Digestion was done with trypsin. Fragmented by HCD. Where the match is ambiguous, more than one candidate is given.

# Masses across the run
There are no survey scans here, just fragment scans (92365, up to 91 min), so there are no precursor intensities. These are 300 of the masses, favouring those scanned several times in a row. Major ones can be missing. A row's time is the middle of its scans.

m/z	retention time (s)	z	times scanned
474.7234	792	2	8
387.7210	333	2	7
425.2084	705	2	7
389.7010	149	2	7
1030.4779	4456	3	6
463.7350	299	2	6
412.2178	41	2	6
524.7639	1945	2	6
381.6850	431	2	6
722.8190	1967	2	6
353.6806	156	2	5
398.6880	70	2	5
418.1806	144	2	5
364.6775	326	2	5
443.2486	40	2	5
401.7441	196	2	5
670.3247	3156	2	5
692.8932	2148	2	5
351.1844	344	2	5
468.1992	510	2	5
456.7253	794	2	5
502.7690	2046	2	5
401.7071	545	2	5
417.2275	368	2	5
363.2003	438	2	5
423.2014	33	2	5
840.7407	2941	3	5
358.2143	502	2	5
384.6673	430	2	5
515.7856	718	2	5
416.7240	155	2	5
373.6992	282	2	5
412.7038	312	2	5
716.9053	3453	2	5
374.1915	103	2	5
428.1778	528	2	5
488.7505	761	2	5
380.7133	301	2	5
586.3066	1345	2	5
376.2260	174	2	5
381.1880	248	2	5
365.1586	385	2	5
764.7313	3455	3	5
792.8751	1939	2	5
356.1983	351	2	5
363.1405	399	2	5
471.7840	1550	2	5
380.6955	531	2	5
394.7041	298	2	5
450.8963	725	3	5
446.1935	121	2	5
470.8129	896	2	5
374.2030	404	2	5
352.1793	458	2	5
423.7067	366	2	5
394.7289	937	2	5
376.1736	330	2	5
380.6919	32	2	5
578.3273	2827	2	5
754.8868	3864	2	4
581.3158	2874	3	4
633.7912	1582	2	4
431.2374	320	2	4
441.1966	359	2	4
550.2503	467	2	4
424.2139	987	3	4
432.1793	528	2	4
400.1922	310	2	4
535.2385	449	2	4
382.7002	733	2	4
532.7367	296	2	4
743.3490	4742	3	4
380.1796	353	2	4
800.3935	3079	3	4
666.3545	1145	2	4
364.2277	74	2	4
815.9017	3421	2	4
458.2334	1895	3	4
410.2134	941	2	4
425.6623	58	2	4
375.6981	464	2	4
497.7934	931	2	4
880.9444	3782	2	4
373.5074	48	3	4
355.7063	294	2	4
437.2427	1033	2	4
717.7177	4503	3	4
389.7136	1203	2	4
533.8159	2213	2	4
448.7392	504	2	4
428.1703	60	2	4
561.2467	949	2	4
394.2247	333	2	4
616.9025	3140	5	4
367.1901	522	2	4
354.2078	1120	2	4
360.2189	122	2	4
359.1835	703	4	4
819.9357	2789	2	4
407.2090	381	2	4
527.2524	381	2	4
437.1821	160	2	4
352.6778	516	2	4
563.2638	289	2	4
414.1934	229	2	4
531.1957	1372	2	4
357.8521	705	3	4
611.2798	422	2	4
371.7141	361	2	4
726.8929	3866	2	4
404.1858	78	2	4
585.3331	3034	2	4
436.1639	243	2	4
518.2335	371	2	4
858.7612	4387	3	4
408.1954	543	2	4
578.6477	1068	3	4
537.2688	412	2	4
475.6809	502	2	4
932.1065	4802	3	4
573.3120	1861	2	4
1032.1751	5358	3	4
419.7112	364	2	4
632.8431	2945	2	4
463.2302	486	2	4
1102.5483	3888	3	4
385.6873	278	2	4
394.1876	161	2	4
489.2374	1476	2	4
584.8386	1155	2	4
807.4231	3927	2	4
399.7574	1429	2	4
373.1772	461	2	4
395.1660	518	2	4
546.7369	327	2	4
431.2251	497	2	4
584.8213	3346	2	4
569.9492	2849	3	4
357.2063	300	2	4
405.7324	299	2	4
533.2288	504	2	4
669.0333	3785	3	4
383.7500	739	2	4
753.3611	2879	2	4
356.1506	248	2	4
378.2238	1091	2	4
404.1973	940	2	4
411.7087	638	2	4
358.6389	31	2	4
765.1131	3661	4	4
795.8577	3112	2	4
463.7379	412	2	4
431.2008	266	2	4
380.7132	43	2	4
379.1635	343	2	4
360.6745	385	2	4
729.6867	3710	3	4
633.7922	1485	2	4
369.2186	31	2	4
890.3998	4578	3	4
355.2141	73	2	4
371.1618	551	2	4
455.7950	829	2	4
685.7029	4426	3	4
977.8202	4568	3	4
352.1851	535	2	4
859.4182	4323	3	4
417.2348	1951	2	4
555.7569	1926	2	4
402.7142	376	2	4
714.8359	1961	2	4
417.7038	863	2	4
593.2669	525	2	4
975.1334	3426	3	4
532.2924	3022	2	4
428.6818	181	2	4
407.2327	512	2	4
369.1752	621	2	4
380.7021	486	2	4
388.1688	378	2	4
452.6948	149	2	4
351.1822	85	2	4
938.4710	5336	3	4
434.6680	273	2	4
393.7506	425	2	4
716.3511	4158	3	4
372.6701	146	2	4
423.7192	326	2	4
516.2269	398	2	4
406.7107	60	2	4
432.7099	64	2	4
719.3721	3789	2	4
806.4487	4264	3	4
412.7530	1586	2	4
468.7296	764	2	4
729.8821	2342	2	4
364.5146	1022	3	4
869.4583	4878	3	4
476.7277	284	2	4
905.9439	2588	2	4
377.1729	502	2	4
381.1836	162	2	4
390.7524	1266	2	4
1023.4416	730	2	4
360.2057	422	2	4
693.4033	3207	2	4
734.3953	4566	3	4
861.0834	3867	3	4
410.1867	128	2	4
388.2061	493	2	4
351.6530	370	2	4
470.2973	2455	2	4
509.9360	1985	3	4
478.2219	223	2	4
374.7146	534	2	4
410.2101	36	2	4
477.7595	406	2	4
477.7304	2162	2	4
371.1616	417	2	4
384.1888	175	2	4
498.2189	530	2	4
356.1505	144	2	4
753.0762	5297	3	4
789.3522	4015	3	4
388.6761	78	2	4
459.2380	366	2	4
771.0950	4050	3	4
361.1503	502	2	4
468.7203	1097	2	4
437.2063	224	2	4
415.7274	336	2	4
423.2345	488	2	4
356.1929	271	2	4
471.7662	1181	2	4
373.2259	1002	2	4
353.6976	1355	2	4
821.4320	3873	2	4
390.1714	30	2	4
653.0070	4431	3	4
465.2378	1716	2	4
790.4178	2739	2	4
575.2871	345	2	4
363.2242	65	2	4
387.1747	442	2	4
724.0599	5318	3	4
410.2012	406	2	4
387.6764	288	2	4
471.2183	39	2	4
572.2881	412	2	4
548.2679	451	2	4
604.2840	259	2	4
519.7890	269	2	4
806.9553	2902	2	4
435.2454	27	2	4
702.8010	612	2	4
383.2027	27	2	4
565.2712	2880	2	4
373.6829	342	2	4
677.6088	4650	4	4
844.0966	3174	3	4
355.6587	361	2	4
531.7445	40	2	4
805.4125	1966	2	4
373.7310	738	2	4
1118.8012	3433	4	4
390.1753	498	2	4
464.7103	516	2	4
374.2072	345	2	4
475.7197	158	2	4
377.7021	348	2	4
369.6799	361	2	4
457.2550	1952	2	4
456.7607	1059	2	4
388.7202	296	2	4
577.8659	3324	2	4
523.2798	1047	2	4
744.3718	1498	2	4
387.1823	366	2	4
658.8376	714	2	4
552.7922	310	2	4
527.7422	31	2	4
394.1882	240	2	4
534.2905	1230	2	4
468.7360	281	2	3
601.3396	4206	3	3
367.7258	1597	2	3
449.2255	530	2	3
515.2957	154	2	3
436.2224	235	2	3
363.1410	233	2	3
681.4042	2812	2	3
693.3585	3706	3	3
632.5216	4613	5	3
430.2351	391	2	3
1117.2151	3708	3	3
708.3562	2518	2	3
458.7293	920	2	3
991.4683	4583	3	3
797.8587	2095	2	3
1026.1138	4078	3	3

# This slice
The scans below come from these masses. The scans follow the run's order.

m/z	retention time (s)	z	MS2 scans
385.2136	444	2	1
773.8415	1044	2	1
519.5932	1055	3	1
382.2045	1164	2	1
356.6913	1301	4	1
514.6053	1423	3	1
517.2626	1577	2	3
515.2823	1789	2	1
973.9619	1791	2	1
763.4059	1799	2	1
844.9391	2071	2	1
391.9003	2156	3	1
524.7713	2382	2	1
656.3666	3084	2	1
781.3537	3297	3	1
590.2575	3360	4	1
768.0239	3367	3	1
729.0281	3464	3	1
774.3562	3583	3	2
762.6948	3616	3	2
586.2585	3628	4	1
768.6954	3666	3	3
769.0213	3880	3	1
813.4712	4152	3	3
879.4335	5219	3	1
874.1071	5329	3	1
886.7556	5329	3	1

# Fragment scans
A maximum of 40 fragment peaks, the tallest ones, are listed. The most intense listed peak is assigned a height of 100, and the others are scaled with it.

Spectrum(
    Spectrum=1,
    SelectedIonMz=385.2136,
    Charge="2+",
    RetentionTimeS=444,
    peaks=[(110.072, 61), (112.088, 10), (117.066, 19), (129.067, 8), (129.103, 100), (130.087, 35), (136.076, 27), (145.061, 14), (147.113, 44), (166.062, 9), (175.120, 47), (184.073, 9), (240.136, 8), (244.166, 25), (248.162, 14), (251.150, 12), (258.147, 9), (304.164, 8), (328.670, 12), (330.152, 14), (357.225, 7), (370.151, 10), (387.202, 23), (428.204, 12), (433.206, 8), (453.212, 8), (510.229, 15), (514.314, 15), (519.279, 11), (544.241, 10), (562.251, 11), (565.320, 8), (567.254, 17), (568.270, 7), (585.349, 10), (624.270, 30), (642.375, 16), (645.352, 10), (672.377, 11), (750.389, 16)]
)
Interpretation: LHAAETK
How sure: strong
Competing matches: none in contention
Peak annotations:
m/z 129.103: y1-H2O
m/z 110.072: imm H
m/z 147.113: y1
m/z 130.087: y1-NH3
m/z 248.162: y2
m/z 251.150: b2
m/z 328.670: y6(2+)
m/z 519.279: y5

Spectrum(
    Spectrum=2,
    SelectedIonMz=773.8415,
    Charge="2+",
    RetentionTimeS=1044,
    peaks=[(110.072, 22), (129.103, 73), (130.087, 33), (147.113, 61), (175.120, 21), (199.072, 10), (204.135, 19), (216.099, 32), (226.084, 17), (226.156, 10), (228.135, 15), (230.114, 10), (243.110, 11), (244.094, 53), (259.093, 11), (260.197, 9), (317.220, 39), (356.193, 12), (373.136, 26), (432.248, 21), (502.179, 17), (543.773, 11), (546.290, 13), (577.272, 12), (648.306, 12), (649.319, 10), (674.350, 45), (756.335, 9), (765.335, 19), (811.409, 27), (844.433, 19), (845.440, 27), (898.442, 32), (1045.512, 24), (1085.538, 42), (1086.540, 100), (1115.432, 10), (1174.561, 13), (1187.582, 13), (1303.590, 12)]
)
Interpretation: NEEEFSHGANN(deam)GLK
How sure: very strong
Competing matches: none in contention
Peak annotations:
m/z 129.103: y1-H2O
m/z 147.113: y1
m/z 244.094: b2
m/z 674.350: y7
m/z 317.220: y3
m/z 130.087: y1-NH3
m/z 216.099: a2
m/z 898.442: y9
m/z 811.409: y8
m/z 373.136: b3
m/z 1045.512: y10
m/z 110.072: imm H
m/z 432.248: y4
m/z 765.335: parent-NH3(2+)
m/z 502.179: b4
m/z 226.084: b2-H2O
m/z 1174.561: y11
m/z 546.290: y5
m/z 1303.590: y12
m/z 243.110: int. GAN
m/z 259.093: int. EE
m/z 1115.432: b10
m/z 260.197: y2

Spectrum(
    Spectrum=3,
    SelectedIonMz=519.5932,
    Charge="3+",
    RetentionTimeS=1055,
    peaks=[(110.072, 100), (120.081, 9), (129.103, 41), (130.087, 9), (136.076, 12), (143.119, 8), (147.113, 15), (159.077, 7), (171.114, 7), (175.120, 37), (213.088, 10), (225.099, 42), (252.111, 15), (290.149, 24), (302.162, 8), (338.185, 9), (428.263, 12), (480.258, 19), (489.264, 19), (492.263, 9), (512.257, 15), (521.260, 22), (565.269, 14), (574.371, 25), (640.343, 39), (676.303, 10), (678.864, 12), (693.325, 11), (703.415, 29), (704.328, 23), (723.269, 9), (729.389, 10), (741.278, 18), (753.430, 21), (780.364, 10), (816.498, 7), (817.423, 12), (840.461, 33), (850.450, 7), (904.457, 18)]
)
Interpretation: NHTGDSEIESALKR
How sure: strong
Competing matches: none in contention
Peak annotations:
m/z 110.072: imm H
m/z 175.120: y1
m/z 703.415: y6
m/z 574.371: y5
m/z 741.278: b7
m/z 252.111: b2
m/z 723.269: b7-H2O
m/z 816.498: y7

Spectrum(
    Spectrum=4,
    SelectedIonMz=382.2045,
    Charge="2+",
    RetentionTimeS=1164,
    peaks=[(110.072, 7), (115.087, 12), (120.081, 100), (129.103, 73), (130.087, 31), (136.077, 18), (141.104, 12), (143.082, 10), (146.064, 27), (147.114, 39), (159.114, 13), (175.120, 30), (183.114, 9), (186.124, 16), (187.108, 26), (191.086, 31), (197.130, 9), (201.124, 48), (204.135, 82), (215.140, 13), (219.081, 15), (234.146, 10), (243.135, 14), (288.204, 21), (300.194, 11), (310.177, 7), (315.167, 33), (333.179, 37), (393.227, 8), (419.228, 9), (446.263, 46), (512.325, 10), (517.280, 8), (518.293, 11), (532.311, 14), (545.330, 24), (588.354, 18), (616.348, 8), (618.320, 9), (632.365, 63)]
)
Interpretation: MSVLEGK
How sure: very strong
Competing matches: none in contention
Peak annotations:
m/z 204.135: y2
m/z 129.103: y1-H2O
m/z 632.365: y6
m/z 446.263: y4
m/z 147.114: y1
m/z 333.179: y3
m/z 315.167: y3-H2O
m/z 191.086: a2
m/z 130.087: y1-NH3
m/z 187.108: y2-NH3
m/z 545.330: y5
m/z 186.124: y2-H2O
m/z 219.081: b2
m/z 243.135: int. LE
m/z 215.140: int. LE-CO
m/z 300.194: int. SVL

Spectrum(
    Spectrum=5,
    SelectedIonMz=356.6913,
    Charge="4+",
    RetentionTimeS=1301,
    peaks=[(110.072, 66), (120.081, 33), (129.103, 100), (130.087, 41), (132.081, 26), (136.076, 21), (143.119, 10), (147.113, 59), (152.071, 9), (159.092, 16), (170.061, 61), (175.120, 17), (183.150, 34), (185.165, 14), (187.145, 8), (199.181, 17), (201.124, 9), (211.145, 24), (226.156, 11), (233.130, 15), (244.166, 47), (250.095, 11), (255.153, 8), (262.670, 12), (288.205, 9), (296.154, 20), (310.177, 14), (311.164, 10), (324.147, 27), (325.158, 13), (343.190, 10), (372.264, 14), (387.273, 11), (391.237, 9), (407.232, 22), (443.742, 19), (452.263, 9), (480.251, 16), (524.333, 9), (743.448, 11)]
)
Interpretation: DGHIVTNYHVIR
How sure: strong
Competing matches: none in contention
Peak annotations:
m/z 110.072: imm H
m/z 136.076: imm Y
m/z 175.120: y1
m/z 262.670: y4(2+)
m/z 387.273: y3
m/z 288.205: y2
m/z 524.333: y4

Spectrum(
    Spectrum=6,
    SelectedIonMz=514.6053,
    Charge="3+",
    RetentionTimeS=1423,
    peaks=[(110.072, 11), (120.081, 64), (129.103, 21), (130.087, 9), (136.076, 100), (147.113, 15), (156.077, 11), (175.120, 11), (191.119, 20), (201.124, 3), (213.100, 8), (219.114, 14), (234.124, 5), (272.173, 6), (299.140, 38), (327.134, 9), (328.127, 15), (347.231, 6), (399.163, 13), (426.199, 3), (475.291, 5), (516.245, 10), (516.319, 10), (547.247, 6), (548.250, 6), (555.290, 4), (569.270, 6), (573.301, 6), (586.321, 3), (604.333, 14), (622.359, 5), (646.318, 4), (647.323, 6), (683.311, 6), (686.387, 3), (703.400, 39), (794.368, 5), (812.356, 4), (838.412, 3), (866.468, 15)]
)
Interpretation: KGAGSATLSM(ox)AYAAVK
How sure: strong
Competing matches: none in contention
Peak annotations:
m/z 136.076: imm Y
m/z 129.103: y1-H2O
m/z 147.113: y1
m/z 130.087: y1-NH3
m/z 569.270: b12-NH3(2+)
m/z 573.301: b7
m/z 622.359: y6
m/z 555.290: b7-H2O
m/z 838.412: y8-H2O
m/z 686.387: b8

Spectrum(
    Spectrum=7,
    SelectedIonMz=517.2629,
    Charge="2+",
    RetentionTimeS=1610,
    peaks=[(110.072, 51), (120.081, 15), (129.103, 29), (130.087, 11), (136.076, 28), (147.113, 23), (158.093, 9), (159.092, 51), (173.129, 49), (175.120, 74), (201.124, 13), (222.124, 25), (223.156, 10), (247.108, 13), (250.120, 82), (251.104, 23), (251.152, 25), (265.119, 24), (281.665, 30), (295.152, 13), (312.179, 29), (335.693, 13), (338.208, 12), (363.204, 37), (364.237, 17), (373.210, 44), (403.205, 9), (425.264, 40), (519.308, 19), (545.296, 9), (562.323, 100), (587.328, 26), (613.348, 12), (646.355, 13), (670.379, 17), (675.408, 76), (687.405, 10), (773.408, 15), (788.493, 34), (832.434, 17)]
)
Interpretation: EYAPSIPEK
How sure: strong
Competing matches: none in contention
Peak annotations:
m/z 373.210: y3
m/z 129.103: y1-H2O
m/z 136.076: imm Y
m/z 265.119: a2
m/z 147.113: y1
m/z 670.379: y6
m/z 335.693: y6(2+)
m/z 130.087: y1-NH3

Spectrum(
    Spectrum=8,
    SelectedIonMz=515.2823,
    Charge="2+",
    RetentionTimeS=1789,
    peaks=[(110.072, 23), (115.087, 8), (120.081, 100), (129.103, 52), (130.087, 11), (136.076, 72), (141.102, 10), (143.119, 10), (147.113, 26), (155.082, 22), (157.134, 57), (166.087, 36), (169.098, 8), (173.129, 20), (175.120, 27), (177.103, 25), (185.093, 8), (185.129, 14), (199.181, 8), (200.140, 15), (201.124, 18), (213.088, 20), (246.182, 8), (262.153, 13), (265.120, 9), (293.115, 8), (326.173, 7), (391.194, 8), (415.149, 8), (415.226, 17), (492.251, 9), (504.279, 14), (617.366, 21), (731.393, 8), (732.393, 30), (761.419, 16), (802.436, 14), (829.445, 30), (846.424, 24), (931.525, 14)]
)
Interpretation: VTPDIIESR
How sure: very strong
Competing matches: none in contention
Peak annotations:
m/z 829.445: y7
m/z 732.393: y6
m/z 175.120: y1
m/z 617.366: y5
m/z 173.129: a2
m/z 201.124: b2
m/z 415.226: y7(2+)
m/z 504.279: y4
m/z 262.153: y2
m/z 391.194: y3
m/z 326.173: int. PDI

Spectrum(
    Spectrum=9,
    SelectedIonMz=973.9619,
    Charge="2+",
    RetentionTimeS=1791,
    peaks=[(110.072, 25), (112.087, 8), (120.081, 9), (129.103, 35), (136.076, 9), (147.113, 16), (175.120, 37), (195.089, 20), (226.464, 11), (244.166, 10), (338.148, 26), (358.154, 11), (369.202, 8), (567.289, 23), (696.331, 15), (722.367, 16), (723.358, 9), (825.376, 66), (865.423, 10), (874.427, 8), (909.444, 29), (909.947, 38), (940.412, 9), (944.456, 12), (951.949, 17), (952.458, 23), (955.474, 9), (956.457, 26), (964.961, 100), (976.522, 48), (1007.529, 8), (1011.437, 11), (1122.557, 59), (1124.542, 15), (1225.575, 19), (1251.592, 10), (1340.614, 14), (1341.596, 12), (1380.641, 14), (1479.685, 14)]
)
Interpretation: EAHIRDTIADEETSFGR
How sure: very strong
Competing matches: none in contention
Peak annotations:
m/z 964.961: parent-H2O(2+)
m/z 825.376: y7
m/z 1122.557: b10
m/z 909.947: y16(2+) 13C
m/z 175.120: y1
m/z 909.444: y16(2+)
m/z 338.148: b3
m/z 110.072: imm H
m/z 567.289: y5
m/z 1225.575: y11
m/z 722.367: b6
m/z 696.331: y6
m/z 1479.685: y13-NH3
m/z 1340.614: y12
m/z 1380.641: b12
m/z 1011.437: y9
m/z 1251.592: b11
m/z 865.423: y15-NH3(2+)
m/z 120.081: imm F
m/z 940.412: y8
m/z 1007.529: b9
m/z 112.087: imm R-NH3

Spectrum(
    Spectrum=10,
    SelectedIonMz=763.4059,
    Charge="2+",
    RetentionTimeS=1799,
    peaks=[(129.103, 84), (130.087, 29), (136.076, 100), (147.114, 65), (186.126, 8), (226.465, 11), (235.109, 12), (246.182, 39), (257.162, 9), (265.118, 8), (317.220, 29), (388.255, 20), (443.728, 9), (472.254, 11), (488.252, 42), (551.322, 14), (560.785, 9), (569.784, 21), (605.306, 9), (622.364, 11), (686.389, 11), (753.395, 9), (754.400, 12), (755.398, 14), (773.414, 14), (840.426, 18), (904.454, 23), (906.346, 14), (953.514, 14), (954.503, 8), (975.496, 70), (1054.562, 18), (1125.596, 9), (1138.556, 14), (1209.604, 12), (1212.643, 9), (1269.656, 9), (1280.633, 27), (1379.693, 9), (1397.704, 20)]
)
Compared with scan 6, this peptide measures about 16.00 Da lighter. The peaks in common include that scan's b8, y1 and y6.
Interpretation: KGAGSATLSMAYAAVK
How sure: very strong
Competing matches: none in contention
Peak annotations:
m/z 136.076: imm Y
m/z 129.103: y1-H2O
m/z 975.496: b11
m/z 147.114: y1
m/z 488.252: b11(2+)
m/z 246.182: y2
m/z 130.087: y1-NH3
m/z 317.220: y3
m/z 1280.633: b14
m/z 904.454: b10
m/z 569.784: b12(2+)
m/z 388.255: y4
m/z 1397.704: y15
m/z 1054.562: y10
m/z 840.426: y8
m/z 773.414: b9
m/z 953.514: y9
m/z 755.398: b9-H2O
m/z 551.322: y5
m/z 1138.556: b12
m/z 235.109: int. AY
m/z 754.400: parent-H2O(2+)
m/z 1209.604: b13
m/z 472.254: b6
m/z 622.364: y6
m/z 686.389: b8
m/z 1125.596: y11
m/z 443.728: b10-H2O(2+)
m/z 605.306: b13(2+)
m/z 560.785: b12-H2O(2+)
m/z 1212.643: y12
m/z 1269.656: y13
m/z 257.162: b3
m/z 1379.693: b15
m/z 753.395: y7
m/z 186.126: b2

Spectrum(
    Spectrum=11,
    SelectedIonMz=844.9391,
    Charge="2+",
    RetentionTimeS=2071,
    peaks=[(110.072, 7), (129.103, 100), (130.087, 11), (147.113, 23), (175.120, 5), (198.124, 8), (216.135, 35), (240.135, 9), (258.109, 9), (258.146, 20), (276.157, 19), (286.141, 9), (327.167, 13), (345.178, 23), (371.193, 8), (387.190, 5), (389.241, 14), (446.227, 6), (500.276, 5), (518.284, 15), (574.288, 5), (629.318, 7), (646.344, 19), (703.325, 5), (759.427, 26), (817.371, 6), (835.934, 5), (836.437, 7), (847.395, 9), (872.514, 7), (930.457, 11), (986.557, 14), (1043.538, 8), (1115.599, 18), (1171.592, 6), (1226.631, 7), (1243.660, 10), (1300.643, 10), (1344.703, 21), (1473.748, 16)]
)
Interpretation: SKETQENILQEIEK
How sure: very strong
Competing matches: none in contention
Peak annotations:
m/z 129.103: y1-H2O
m/z 216.135: b2
m/z 759.427: y6
m/z 345.178: b3
m/z 147.113: y1
m/z 1344.703: y11
m/z 258.146: y2-H2O
m/z 276.157: y2
m/z 646.344: y5
m/z 1115.599: y9
m/z 1473.748: y12
m/z 518.284: y4
m/z 986.557: y8
m/z 389.241: y3
m/z 327.167: b3-H2O
m/z 130.087: y1-NH3
m/z 930.457: b8
m/z 1243.660: y10
m/z 1300.643: b11
m/z 258.109: int. QE
m/z 1043.538: b9
m/z 371.193: int. LQE
m/z 198.124: b2-H2O
m/z 872.514: y7
m/z 1226.631: y10-NH3
m/z 629.318: y5-NH3
m/z 836.437: parent-H2O(2+) 13C
m/z 817.371: b7
m/z 446.227: b4
m/z 1171.592: b10
m/z 703.325: b6
m/z 500.276: y4-H2O
m/z 835.934: parent-H2O(2+)
m/z 574.288: b5

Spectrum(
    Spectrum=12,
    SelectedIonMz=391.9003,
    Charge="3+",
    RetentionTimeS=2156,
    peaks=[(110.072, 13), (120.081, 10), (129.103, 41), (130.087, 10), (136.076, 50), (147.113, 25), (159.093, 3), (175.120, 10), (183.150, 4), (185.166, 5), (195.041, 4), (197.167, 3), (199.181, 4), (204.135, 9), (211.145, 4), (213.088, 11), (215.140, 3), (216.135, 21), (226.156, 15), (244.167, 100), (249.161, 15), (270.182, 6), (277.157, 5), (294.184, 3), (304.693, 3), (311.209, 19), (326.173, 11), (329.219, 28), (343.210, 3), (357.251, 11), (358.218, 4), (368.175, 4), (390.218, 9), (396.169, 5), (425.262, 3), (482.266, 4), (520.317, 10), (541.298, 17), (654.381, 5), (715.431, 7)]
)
Interpretation: SKLPDIYIPK
How sure: very strong
Competing matches: none in contention
Peak annotations:
m/z 244.167: y2
m/z 136.076: imm Y
m/z 129.103: y1-H2O
m/z 329.219: b3
m/z 147.113: y1
m/z 216.135: b2
m/z 311.209: b3-H2O
m/z 541.298: b5
m/z 249.161: int. IY-CO
m/z 226.156: y2-H2O
m/z 213.088: int. PD
m/z 326.173: int. LPD
m/z 357.251: y3
m/z 130.087: y1-NH3
m/z 520.317: y4
m/z 654.381: b6
m/z 277.157: int. IY
m/z 211.145: int. LP
m/z 183.150: int. LP-CO

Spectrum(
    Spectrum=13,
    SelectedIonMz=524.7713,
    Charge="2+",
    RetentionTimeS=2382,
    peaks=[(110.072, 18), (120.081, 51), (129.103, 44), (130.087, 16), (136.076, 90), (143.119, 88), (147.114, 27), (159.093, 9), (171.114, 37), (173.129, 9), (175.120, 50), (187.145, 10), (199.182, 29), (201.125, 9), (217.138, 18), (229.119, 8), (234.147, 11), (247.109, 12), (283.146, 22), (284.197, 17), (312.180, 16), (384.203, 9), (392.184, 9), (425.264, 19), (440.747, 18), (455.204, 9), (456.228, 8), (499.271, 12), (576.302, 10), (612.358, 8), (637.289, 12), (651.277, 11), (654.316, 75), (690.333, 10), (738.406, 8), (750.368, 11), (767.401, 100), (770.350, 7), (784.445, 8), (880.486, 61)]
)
Interpretation: YFVEYISK
How sure: strong
Competing matches: none in contention
Peak annotations:
m/z 136.076: imm Y
m/z 120.081: imm F
m/z 129.103: y1-H2O
m/z 147.114: y1
m/z 283.146: a2
m/z 130.087: y1-NH3
m/z 234.147: y2
m/z 392.184: int. VEY
m/z 738.406: y6

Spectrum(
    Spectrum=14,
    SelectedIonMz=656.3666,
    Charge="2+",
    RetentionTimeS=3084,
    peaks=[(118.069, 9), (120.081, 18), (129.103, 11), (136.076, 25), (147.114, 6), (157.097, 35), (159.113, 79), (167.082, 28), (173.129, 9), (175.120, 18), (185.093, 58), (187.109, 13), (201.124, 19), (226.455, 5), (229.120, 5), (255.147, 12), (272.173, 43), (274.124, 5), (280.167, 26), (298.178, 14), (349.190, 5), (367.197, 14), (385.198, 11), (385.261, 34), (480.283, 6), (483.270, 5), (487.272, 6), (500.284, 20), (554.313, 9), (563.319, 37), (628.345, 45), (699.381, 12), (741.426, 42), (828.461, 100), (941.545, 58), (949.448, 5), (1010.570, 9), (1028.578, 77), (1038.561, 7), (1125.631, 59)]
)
Interpretation: SVPSLSLQDIPR
How sure: very strong
Competing matches: none in contention
Peak annotations:
m/z 828.461: y7
m/z 159.113: a2
m/z 1028.578: y9
m/z 1125.631: y10
m/z 185.093: int. PS
m/z 941.545: y8
m/z 628.345: y5
m/z 272.173: y2
m/z 741.426: y6
m/z 563.319: y10(2+)
m/z 157.097: int. PS-CO
m/z 385.261: y3
m/z 167.082: int. PS-H2O
m/z 280.167: int. PSL-H2O
m/z 500.284: y4
m/z 201.124: int. SL
m/z 175.120: y1
m/z 298.178: int. PSL
m/z 187.109: b2
m/z 255.147: y2-NH3
m/z 1010.570: y9-H2O
m/z 173.129: int. SL-CO
m/z 554.313: y10-H2O(2+)
m/z 229.120: int. DI

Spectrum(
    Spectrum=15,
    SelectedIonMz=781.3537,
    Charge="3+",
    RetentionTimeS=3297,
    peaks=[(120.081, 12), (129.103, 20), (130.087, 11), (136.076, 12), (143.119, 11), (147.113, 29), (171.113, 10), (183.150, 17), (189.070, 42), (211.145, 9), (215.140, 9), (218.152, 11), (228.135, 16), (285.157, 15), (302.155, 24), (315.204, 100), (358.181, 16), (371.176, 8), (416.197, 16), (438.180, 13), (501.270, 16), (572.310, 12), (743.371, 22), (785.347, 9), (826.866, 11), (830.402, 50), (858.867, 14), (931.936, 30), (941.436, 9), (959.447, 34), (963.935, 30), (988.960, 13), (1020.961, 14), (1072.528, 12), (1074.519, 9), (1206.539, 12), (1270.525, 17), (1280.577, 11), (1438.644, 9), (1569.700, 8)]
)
Interpretation: MGINPIM(ox)MSAGELESGNAGEPAK with a sodium ion in place of a proton (+21.982 Da); the site is not settled
How sure: moderate
Competing matches: MGINPIMM(ox)SAGELESGNAGEPAK with a sodium ion in place of a proton (+21.982 Da) (unlocalised) - very weak
Peak annotations, taking the likeliest candidate:
m/z 315.204: y3
m/z 830.402: y9
m/z 189.070: b2
m/z 959.447: y10
m/z 931.936: y19-CH4SO(2+)
m/z 963.935: y19(2+)
m/z 147.113: y1
m/z 302.155: b3
m/z 743.371: y8
m/z 129.103: y1-H2O
m/z 183.150: int. PI-CO
m/z 1270.525: b12
m/z 501.270: y5
m/z 228.135: int. IN
m/z 416.197: b4
m/z 358.181: int. PIM(ox)
m/z 285.157: int. GIN
m/z 858.867: y17(2+)
m/z 1020.961: y20(2+)
m/z 988.960: y20-CH4SO(2+)
m/z 1206.539: y12-NH3
m/z 572.310: y6
m/z 1072.528: y11
m/z 130.087: y1-NH3
m/z 143.119: int. GI-CO
m/z 826.866: y17-CH4SO(2+)
m/z 1280.577: y13
m/z 218.152: y2
m/z 171.113: int. GI
m/z 1438.644: y15
m/z 941.436: y10-H2O
m/z 211.145: int. PI
m/z 785.347: y16(2+)
m/z 1569.700: y16

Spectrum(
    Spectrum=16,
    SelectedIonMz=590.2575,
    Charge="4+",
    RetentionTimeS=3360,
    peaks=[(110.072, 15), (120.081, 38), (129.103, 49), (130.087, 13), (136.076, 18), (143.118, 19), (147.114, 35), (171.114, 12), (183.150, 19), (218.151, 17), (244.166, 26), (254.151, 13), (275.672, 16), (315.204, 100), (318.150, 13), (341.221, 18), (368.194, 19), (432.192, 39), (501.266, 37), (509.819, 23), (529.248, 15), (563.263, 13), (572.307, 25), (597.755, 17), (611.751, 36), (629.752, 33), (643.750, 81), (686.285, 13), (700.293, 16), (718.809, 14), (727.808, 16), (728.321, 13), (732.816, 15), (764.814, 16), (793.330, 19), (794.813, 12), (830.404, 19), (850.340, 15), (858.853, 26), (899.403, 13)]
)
Interpretation: M(ox)GINPIMMSAGELESGNAGEPAK and a calcium ion in place of two protons (+37.947 Da), position not fixed by the fragments
How sure: strong
Competing matches: none in contention
Peak annotations:
m/z 315.204: y3
m/z 129.103: y1-H2O
m/z 432.192: b4
m/z 501.266: y5
m/z 611.751: y12-NH3(2+)
m/z 147.114: y1
m/z 858.853: y17(2+)
m/z 572.307: y6
m/z 143.118: int. GI-CO
m/z 830.404: y9
m/z 368.194: b4-CH4SO
m/z 793.330: y16(2+)
m/z 218.151: y2
m/z 727.808: y15(2+)
m/z 529.248: b5
m/z 850.340: y17-NH3(2+)
m/z 718.809: y15-H2O(2+)
m/z 130.087: y1-NH3
m/z 318.150: b3
m/z 254.151: b3-CH4SO
m/z 171.114: int. GI

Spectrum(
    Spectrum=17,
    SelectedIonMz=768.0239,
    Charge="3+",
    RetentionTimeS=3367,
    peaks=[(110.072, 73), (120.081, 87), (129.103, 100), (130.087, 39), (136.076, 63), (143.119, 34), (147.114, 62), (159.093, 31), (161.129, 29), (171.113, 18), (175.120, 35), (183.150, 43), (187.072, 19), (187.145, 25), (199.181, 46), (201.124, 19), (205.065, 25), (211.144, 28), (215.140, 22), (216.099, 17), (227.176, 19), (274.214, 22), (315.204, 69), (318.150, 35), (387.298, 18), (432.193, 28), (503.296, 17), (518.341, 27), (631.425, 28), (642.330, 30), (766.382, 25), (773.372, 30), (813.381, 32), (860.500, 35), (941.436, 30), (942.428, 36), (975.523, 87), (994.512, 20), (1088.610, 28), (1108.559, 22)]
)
Interpretation: M(ox)GINPIMMSAGELES(-h2o)GNAGEPAK
How sure: very weak
Competing matches: M(ox)GINPIMMSAGELE(-h2o)SGNAGEPAK - very weak; M(ox)GINPIMMSAGELESGNAGE(-h2o)PAK - very weak; M(ox)GINPIMMS(-h2o)AGELESGNAGEPAK - very weak
Peak annotations, taking the likeliest candidate:
m/z 129.103: y1-H2O
m/z 315.204: y3
m/z 147.114: y1
m/z 130.087: y1-NH3
m/z 318.150: b3
m/z 941.436: y10
m/z 773.372: b7
m/z 642.330: b6
m/z 432.193: b4
m/z 205.065: b2
m/z 201.124: y2-NH3
m/z 216.099: int. SAG

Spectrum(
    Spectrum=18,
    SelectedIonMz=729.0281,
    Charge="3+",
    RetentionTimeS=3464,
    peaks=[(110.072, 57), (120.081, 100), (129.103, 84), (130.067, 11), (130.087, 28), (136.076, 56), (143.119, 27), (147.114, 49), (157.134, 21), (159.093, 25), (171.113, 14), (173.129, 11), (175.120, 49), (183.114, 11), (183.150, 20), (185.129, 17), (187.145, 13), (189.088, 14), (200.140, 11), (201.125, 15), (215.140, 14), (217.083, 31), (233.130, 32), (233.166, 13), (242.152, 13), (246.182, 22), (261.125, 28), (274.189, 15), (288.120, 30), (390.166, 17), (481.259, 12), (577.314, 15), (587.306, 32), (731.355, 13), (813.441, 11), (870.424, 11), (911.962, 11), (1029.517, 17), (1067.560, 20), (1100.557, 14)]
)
Interpretation: SEALQLQEWASEHVSAPFR
How sure: strong
Competing matches: none in contention
Peak annotations:
m/z 120.081: imm F
m/z 110.072: imm H
m/z 175.120: y1
m/z 217.083: b2
m/z 288.120: b3
m/z 159.093: imm W
m/z 1029.517: y9
m/z 577.314: y5
m/z 189.088: a2
m/z 1100.557: y10
m/z 813.441: y7

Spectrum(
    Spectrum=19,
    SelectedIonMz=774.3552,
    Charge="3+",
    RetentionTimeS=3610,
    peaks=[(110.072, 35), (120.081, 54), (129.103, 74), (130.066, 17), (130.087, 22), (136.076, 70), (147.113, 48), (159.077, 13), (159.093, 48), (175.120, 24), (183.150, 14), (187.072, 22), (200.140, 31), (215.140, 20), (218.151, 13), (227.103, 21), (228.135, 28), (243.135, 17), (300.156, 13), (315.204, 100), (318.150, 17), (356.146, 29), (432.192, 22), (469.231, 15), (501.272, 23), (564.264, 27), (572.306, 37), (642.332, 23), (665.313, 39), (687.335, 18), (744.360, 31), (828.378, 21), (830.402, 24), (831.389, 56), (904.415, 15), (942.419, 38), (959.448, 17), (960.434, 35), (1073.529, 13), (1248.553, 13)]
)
Compared with scan 16, this peptide measures about 36.96 Da lighter. Shared peaks include scan 16's b3, b4, y1, y2, y3, y5 and y6.
Interpretation: M(ox)GINPIMMSAGELESGN(deam)AGEPAK
How sure: very strong
Competing matches: none in contention
Peak annotations:
m/z 315.204: y3
m/z 129.103: y1-H2O
m/z 831.389: y9
m/z 147.113: y1
m/z 942.419: y10-H2O
m/z 572.306: y6
m/z 960.434: y10
m/z 744.360: y8
m/z 200.140: y2-H2O
m/z 228.135: int. IN
m/z 501.272: y5
m/z 642.332: b6
m/z 432.192: b4
m/z 187.072: int. GE
m/z 130.087: y1-NH3
m/z 227.103: int. EP
m/z 215.140: int. EL-CO
m/z 687.335: y7
m/z 243.135: int. EL
m/z 318.150: b3
m/z 904.415: b8
m/z 1073.529: y11
m/z 300.156: int. GEL
m/z 159.077: int. SA
m/z 1248.553: b12
m/z 218.151: y2

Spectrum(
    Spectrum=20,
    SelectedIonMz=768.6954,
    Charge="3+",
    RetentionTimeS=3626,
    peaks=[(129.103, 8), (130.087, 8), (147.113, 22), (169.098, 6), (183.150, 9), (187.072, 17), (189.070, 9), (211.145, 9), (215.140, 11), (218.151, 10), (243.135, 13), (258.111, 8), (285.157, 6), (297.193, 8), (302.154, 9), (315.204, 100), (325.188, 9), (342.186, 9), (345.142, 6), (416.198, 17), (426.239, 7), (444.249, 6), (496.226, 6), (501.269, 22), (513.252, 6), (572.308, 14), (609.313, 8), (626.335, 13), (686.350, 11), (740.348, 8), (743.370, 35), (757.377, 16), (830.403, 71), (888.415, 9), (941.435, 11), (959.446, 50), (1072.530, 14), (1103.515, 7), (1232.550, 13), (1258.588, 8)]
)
Compared with scan 19, this peptide measures about 16.98 Da lighter. The peaks in common include scan 19's y1, y2, y3, y5 and y6.
Interpretation: MGINPIMMSAGELESGNAGEPAK
How sure: very strong
Competing matches: none in contention
Peak annotations:
m/z 315.204: y3
m/z 830.403: y9
m/z 959.446: y10
m/z 743.370: y8
m/z 147.113: y1
m/z 501.269: y5
m/z 187.072: int. GE
m/z 416.198: b4
m/z 757.377: b7
m/z 572.308: y6
m/z 1072.530: y11
m/z 243.135: int. EL
m/z 1232.550: b12
m/z 626.335: b6
m/z 941.435: y10-H2O
m/z 215.140: int. EL-CO
m/z 686.350: y7
m/z 218.151: y2
m/z 211.145: int. PI
m/z 342.186: int. PIM
m/z 189.070: b2
m/z 325.188: int. INP
m/z 888.415: b8
m/z 302.154: b3
m/z 183.150: int. PI-CO
m/z 297.193: y3-H2O
m/z 129.103: y1-H2O
m/z 130.087: y1-NH3
m/z 609.313: b6-NH3
m/z 740.348: b7-NH3
m/z 258.111: int. AGE
m/z 1258.588: y13
m/z 1103.515: b11
m/z 426.239: y4-H2O
m/z 169.098: int. PA
m/z 513.252: b5
m/z 444.249: y4
m/z 345.142: int. SAGE
m/z 285.157: int. GIN
m/z 496.226: b5-NH3

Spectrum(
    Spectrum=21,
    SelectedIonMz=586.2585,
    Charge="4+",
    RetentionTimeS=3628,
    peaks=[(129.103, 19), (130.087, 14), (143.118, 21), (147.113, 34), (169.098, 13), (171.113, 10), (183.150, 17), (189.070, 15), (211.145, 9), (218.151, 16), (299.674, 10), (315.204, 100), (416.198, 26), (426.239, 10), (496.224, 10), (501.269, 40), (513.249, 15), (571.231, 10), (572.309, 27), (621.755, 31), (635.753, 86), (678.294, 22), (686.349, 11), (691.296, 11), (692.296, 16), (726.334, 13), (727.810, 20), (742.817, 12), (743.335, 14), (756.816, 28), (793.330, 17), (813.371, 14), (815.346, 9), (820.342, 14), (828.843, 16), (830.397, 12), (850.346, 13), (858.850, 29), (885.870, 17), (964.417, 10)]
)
Against scan 16, this peptide measures about 16.00 Da lighter. Recurring here: scan 16's y2, y3, y5, y6, y9, y15(2+), y16(2+) and y17(2+). Moved by the same mass: that scan's b4 to 416.198, b5 to 513.249.
Interpretation: MGINPIMMSAGELESGNAGEPAK and a calcium ion in place of two protons (+37.947 Da), position not fixed by the fragments
How sure: strong
Competing matches: none in contention
Peak annotations:
m/z 315.204: y3
m/z 501.269: y5
m/z 147.113: y1
m/z 858.850: y17(2+)
m/z 572.309: y6
m/z 416.198: b4
m/z 143.118: int. GI-CO
m/z 727.810: y15(2+)
m/z 129.103: y1-H2O
m/z 793.330: y16(2+)
m/z 183.150: int. PI-CO
m/z 218.151: y2
m/z 513.249: b5
m/z 189.070: b2
m/z 130.087: y1-NH3
m/z 813.371: y9-NH3
m/z 169.098: int. PA
m/z 830.397: y9
m/z 686.349: y7
m/z 171.113: int. GI
m/z 426.239: y4-H2O
m/z 496.224: b5-NH3
m/z 211.145: int. PI

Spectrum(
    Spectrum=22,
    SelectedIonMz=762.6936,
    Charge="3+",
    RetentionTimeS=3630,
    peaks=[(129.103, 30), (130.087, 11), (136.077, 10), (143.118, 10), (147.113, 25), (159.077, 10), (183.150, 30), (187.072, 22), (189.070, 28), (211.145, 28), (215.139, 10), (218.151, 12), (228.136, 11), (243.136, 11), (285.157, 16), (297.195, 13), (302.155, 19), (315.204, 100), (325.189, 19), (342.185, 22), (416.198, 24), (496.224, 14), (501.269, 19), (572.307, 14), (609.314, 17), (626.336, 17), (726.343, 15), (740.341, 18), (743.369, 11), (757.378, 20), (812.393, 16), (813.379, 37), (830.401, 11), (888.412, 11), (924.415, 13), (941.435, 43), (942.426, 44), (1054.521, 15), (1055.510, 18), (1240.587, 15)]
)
Compared with scan 20, this peptide measures about 18.01 Da lighter. Recurring here: scan 20's b7, b8, y1, y2, y3, y5, y6 and y8. Shifted by that mass: that scan's y9 to 812.393, y10 to 941.435, y11 to 1054.521, y13 to 1240.587.
Interpretation: MGINPIMMSAGELES(-h2o)GNAGEPAK
How sure: weak
Competing matches: MGINPIMMSAGELE(-h2o)SGNAGEPAK - very weak
Peak annotations, taking the likeliest candidate:
m/z 315.204: y3
m/z 941.435: y10
m/z 129.103: y1-H2O
m/z 183.150: int. PI-CO
m/z 211.145: int. PI
m/z 189.070: b2
m/z 147.113: y1
m/z 416.198: b4
m/z 342.185: int. PIM
m/z 187.072: int. GE
m/z 757.378: b7
m/z 501.269: y5
m/z 302.155: b3
m/z 325.189: int. INP
m/z 626.336: b6
m/z 609.314: b6-NH3
m/z 285.157: int. GIN
m/z 812.393: y9
m/z 726.343: y8-NH3
m/z 1240.587: y13
m/z 1054.521: y11
m/z 572.307: y6
m/z 496.224: b5-NH3
m/z 924.415: y10-NH3
m/z 297.195: y3-H2O
m/z 218.151: y2
m/z 130.087: y1-NH3
m/z 743.369: y8
m/z 228.136: int. IN
m/z 888.412: b8
m/z 243.136: int. EL
m/z 215.139: int. EL-CO
m/z 159.077: int. SA

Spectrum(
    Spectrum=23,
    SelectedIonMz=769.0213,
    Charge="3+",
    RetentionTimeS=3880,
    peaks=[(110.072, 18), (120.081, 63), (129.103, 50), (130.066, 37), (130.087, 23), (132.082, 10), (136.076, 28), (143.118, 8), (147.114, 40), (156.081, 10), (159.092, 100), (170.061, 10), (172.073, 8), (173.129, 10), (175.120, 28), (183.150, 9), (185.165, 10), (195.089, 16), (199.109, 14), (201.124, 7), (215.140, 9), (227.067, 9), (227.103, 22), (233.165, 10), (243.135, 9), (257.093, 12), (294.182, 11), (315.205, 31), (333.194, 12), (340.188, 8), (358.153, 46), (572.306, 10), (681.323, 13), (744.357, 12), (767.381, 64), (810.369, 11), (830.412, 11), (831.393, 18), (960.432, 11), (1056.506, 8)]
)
Compared with scan 20, the neutral mass is about 0.98 Da heavier. Recurring here: that scan's y1, y3 and y6. Moved by the same mass: that scan's y8 to 744.357, y9 to 831.393, y10 to 960.432.
Interpretation: MGINPIMMSAGELESGN(deam)AGEPAK
How sure: strong
Competing matches: none in contention
Peak annotations:
m/z 129.103: y1-H2O
m/z 147.114: y1
m/z 315.205: y3
m/z 130.087: y1-NH3
m/z 831.393: y9
m/z 744.357: y8
m/z 960.432: y10
m/z 572.306: y6
m/z 201.124: y2-NH3

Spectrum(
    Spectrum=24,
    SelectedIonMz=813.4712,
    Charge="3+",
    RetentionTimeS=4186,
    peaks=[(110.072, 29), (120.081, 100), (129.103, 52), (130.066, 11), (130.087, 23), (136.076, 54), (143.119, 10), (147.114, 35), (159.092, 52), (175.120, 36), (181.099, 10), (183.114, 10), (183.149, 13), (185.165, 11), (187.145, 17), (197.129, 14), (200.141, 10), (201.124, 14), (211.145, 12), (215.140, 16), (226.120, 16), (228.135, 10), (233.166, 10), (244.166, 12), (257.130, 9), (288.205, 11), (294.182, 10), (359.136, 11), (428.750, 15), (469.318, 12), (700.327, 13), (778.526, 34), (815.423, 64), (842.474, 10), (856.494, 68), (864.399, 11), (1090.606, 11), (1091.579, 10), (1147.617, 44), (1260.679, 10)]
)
Interpretation: KLNLPVLPTTTIGSFPQTLELR
How sure: strong
Competing matches: none in contention
Peak annotations:
m/z 120.081: imm F
m/z 856.494: y7
m/z 1147.617: y10
m/z 175.120: y1
m/z 778.526: b7
m/z 428.750: y7(2+)
m/z 469.318: b4
m/z 288.205: y2
m/z 1090.606: y9

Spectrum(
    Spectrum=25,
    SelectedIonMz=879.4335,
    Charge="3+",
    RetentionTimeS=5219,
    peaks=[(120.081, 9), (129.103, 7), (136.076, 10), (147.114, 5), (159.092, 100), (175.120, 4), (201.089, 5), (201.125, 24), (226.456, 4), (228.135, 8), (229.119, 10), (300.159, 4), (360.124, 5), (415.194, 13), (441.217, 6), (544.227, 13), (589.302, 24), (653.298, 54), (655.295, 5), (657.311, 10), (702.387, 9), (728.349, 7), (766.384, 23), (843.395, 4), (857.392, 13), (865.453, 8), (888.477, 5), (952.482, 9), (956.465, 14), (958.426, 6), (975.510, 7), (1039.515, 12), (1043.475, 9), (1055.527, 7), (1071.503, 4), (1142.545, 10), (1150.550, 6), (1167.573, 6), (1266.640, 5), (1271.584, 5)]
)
Interpretation: DIWPSTEEIAEVVQSSVLPDM(ox)FK
How sure: very strong
Competing matches: none in contention
Peak annotations:
m/z 159.092: imm W
m/z 653.298: y5
m/z 589.302: y5-CH4SO
m/z 201.125: a2
m/z 766.384: y6
m/z 544.227: int. PSTEE
m/z 415.194: b3
m/z 1039.515: y9
m/z 657.311: int. PSTEEI
m/z 1142.545: b10
m/z 229.119: b2
m/z 702.387: y6-CH4SO
m/z 120.081: imm F
m/z 952.482: y8
m/z 228.135: int. VQ
m/z 865.453: y7
m/z 129.103: y1-H2O
m/z 1167.573: y10
m/z 958.426: b8
m/z 1150.550: y10-NH3
m/z 441.217: y3
m/z 360.124: int. PDM(ox)
m/z 1271.584: b11
m/z 147.114: y1
m/z 201.089: int. AE
m/z 1266.640: y11
m/z 1071.503: b9
m/z 300.159: int. AEV

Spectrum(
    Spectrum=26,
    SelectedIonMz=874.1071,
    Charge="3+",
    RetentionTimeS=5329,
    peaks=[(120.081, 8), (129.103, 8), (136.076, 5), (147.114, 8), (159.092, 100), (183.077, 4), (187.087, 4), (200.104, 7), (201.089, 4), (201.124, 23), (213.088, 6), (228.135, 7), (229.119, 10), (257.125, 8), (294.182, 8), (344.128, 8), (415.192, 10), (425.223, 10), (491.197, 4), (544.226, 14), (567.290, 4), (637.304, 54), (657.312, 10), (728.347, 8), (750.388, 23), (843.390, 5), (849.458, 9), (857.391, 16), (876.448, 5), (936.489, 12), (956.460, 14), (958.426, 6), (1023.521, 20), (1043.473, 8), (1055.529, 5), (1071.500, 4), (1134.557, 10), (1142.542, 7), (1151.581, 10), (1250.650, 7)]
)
Against scan 25, this peptide measures about 15.98 Da lighter. Shared peaks include scan 25's b2, b8, b9, b10 and y1. Moved by the same mass: scan 25's y5 to 637.304, y6 to 750.388, y7 to 849.458, y8 to 936.489, y9 to 1023.521.
Interpretation: DIWPSTEEIAEVVQSSVLPDMFK
How sure: strong
Competing matches: none in contention
Peak annotations:
m/z 159.092: imm W
m/z 637.304: y5
m/z 201.124: a2
m/z 750.388: y6
m/z 1023.521: y9
m/z 544.226: int. PSTEE
m/z 936.489: y8
m/z 1134.557: y10-NH3
m/z 229.119: b2
m/z 425.223: y3
m/z 657.312: int. PSTEEI
m/z 1151.581: y10
m/z 849.458: y7
m/z 120.081: imm F
m/z 129.103: y1-H2O
m/z 294.182: y2
m/z 147.114: y1
m/z 344.128: int. PDM
m/z 228.135: int. VQ
m/z 1142.542: b10
m/z 1250.650: y11
m/z 213.088: int. PD
m/z 958.426: b8
m/z 201.089: int. AE
m/z 1071.500: b9
m/z 491.197: int. PDMF
m/z 567.290: y10-H2O(2+)
m/z 183.077: int. AE-H2O

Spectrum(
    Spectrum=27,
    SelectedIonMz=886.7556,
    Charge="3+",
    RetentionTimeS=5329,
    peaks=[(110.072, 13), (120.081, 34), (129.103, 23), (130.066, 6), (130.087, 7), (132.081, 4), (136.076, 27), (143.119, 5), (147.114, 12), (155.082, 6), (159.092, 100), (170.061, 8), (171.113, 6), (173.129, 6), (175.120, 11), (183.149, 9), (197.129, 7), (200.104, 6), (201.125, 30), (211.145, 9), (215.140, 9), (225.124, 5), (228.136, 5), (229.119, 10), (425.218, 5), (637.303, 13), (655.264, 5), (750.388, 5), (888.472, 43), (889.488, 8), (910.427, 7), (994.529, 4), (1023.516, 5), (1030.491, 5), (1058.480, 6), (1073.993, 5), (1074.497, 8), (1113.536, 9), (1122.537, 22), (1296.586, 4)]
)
Interpretation: DIWPSTEEIAEVVQSSVLPDMFK and a potassium ion in place of a proton (+37.956 Da), position not fixed by the fragments
How sure: weak
Competing matches: none in contention
Peak annotations:
m/z 159.092: imm W
m/z 120.081: imm F
m/z 201.125: a2
m/z 129.103: y1-H2O
m/z 1122.537: y20(2+)
m/z 637.303: y5
m/z 147.114: y1
m/z 229.119: b2
m/z 211.145: int. LP
m/z 1113.536: y20-H2O(2+)
m/z 183.149: int. LP-CO
m/z 130.087: y1-NH3
m/z 1023.516: y9
m/z 1030.491: y18(2+)
m/z 750.388: y6
m/z 425.218: y3
m/z 228.136: int. VQ

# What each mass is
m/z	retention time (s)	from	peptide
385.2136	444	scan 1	LHAAETK
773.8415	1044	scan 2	NEEEFSHGANN(deam)GLK
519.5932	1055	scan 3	NHTGDSEIESALKR
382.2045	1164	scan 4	MSVLEGK
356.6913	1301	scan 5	DGHIVTNYHVIR
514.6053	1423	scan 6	KGAGSATLSM(ox)AYAAVK
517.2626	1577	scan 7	EYAPSIPEK
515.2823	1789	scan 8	VTPDIIESR
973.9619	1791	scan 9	EAHIRDTIADEETSFGR
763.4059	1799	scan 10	KGAGSATLSMAYAAVK
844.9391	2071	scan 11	SKETQENILQEIEK
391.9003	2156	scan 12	SKLPDIYIPK
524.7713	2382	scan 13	YFVEYISK
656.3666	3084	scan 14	SVPSLSLQDIPR
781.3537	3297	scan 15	MGINPIM(ox)MSAGELESGNAGEPAK + a sodium ion in place of a proton (+21.982 Da) (site open) (site uncertain)
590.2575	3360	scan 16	M(ox)GINPIMMSAGELESGNAGEPAK plus a calcium ion in place of two protons (+37.947 Da), site not determined
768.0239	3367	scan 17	M(ox)GINPIMMSAGELES(-h2o)GNAGEPAK (only a guess)
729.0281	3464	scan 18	SEALQLQEWASEHVSAPFR
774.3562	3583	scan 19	M(ox)GINPIMMSAGELESGN(deam)AGEPAK
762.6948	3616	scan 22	MGINPIMMSAGELES(-h2o)GNAGEPAK (site uncertain)
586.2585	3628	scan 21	MGINPIMMSAGELESGNAGEPAK plus a calcium ion in place of two protons (+37.947 Da), site not determined
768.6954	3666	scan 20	MGINPIMMSAGELESGNAGEPAK
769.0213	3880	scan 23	MGINPIMMSAGELESGN(deam)AGEPAK
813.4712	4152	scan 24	KLNLPVLPTTTIGSFPQTLELR
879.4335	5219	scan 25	DIWPSTEEIAEVVQSSVLPDM(ox)FK
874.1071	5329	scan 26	DIWPSTEEIAEVVQSSVLPDMFK
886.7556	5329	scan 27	DIWPSTEEIAEVVQSSVLPDMFK with a potassium ion in place of a proton (+37.956 Da); the site is not settled (only a guess)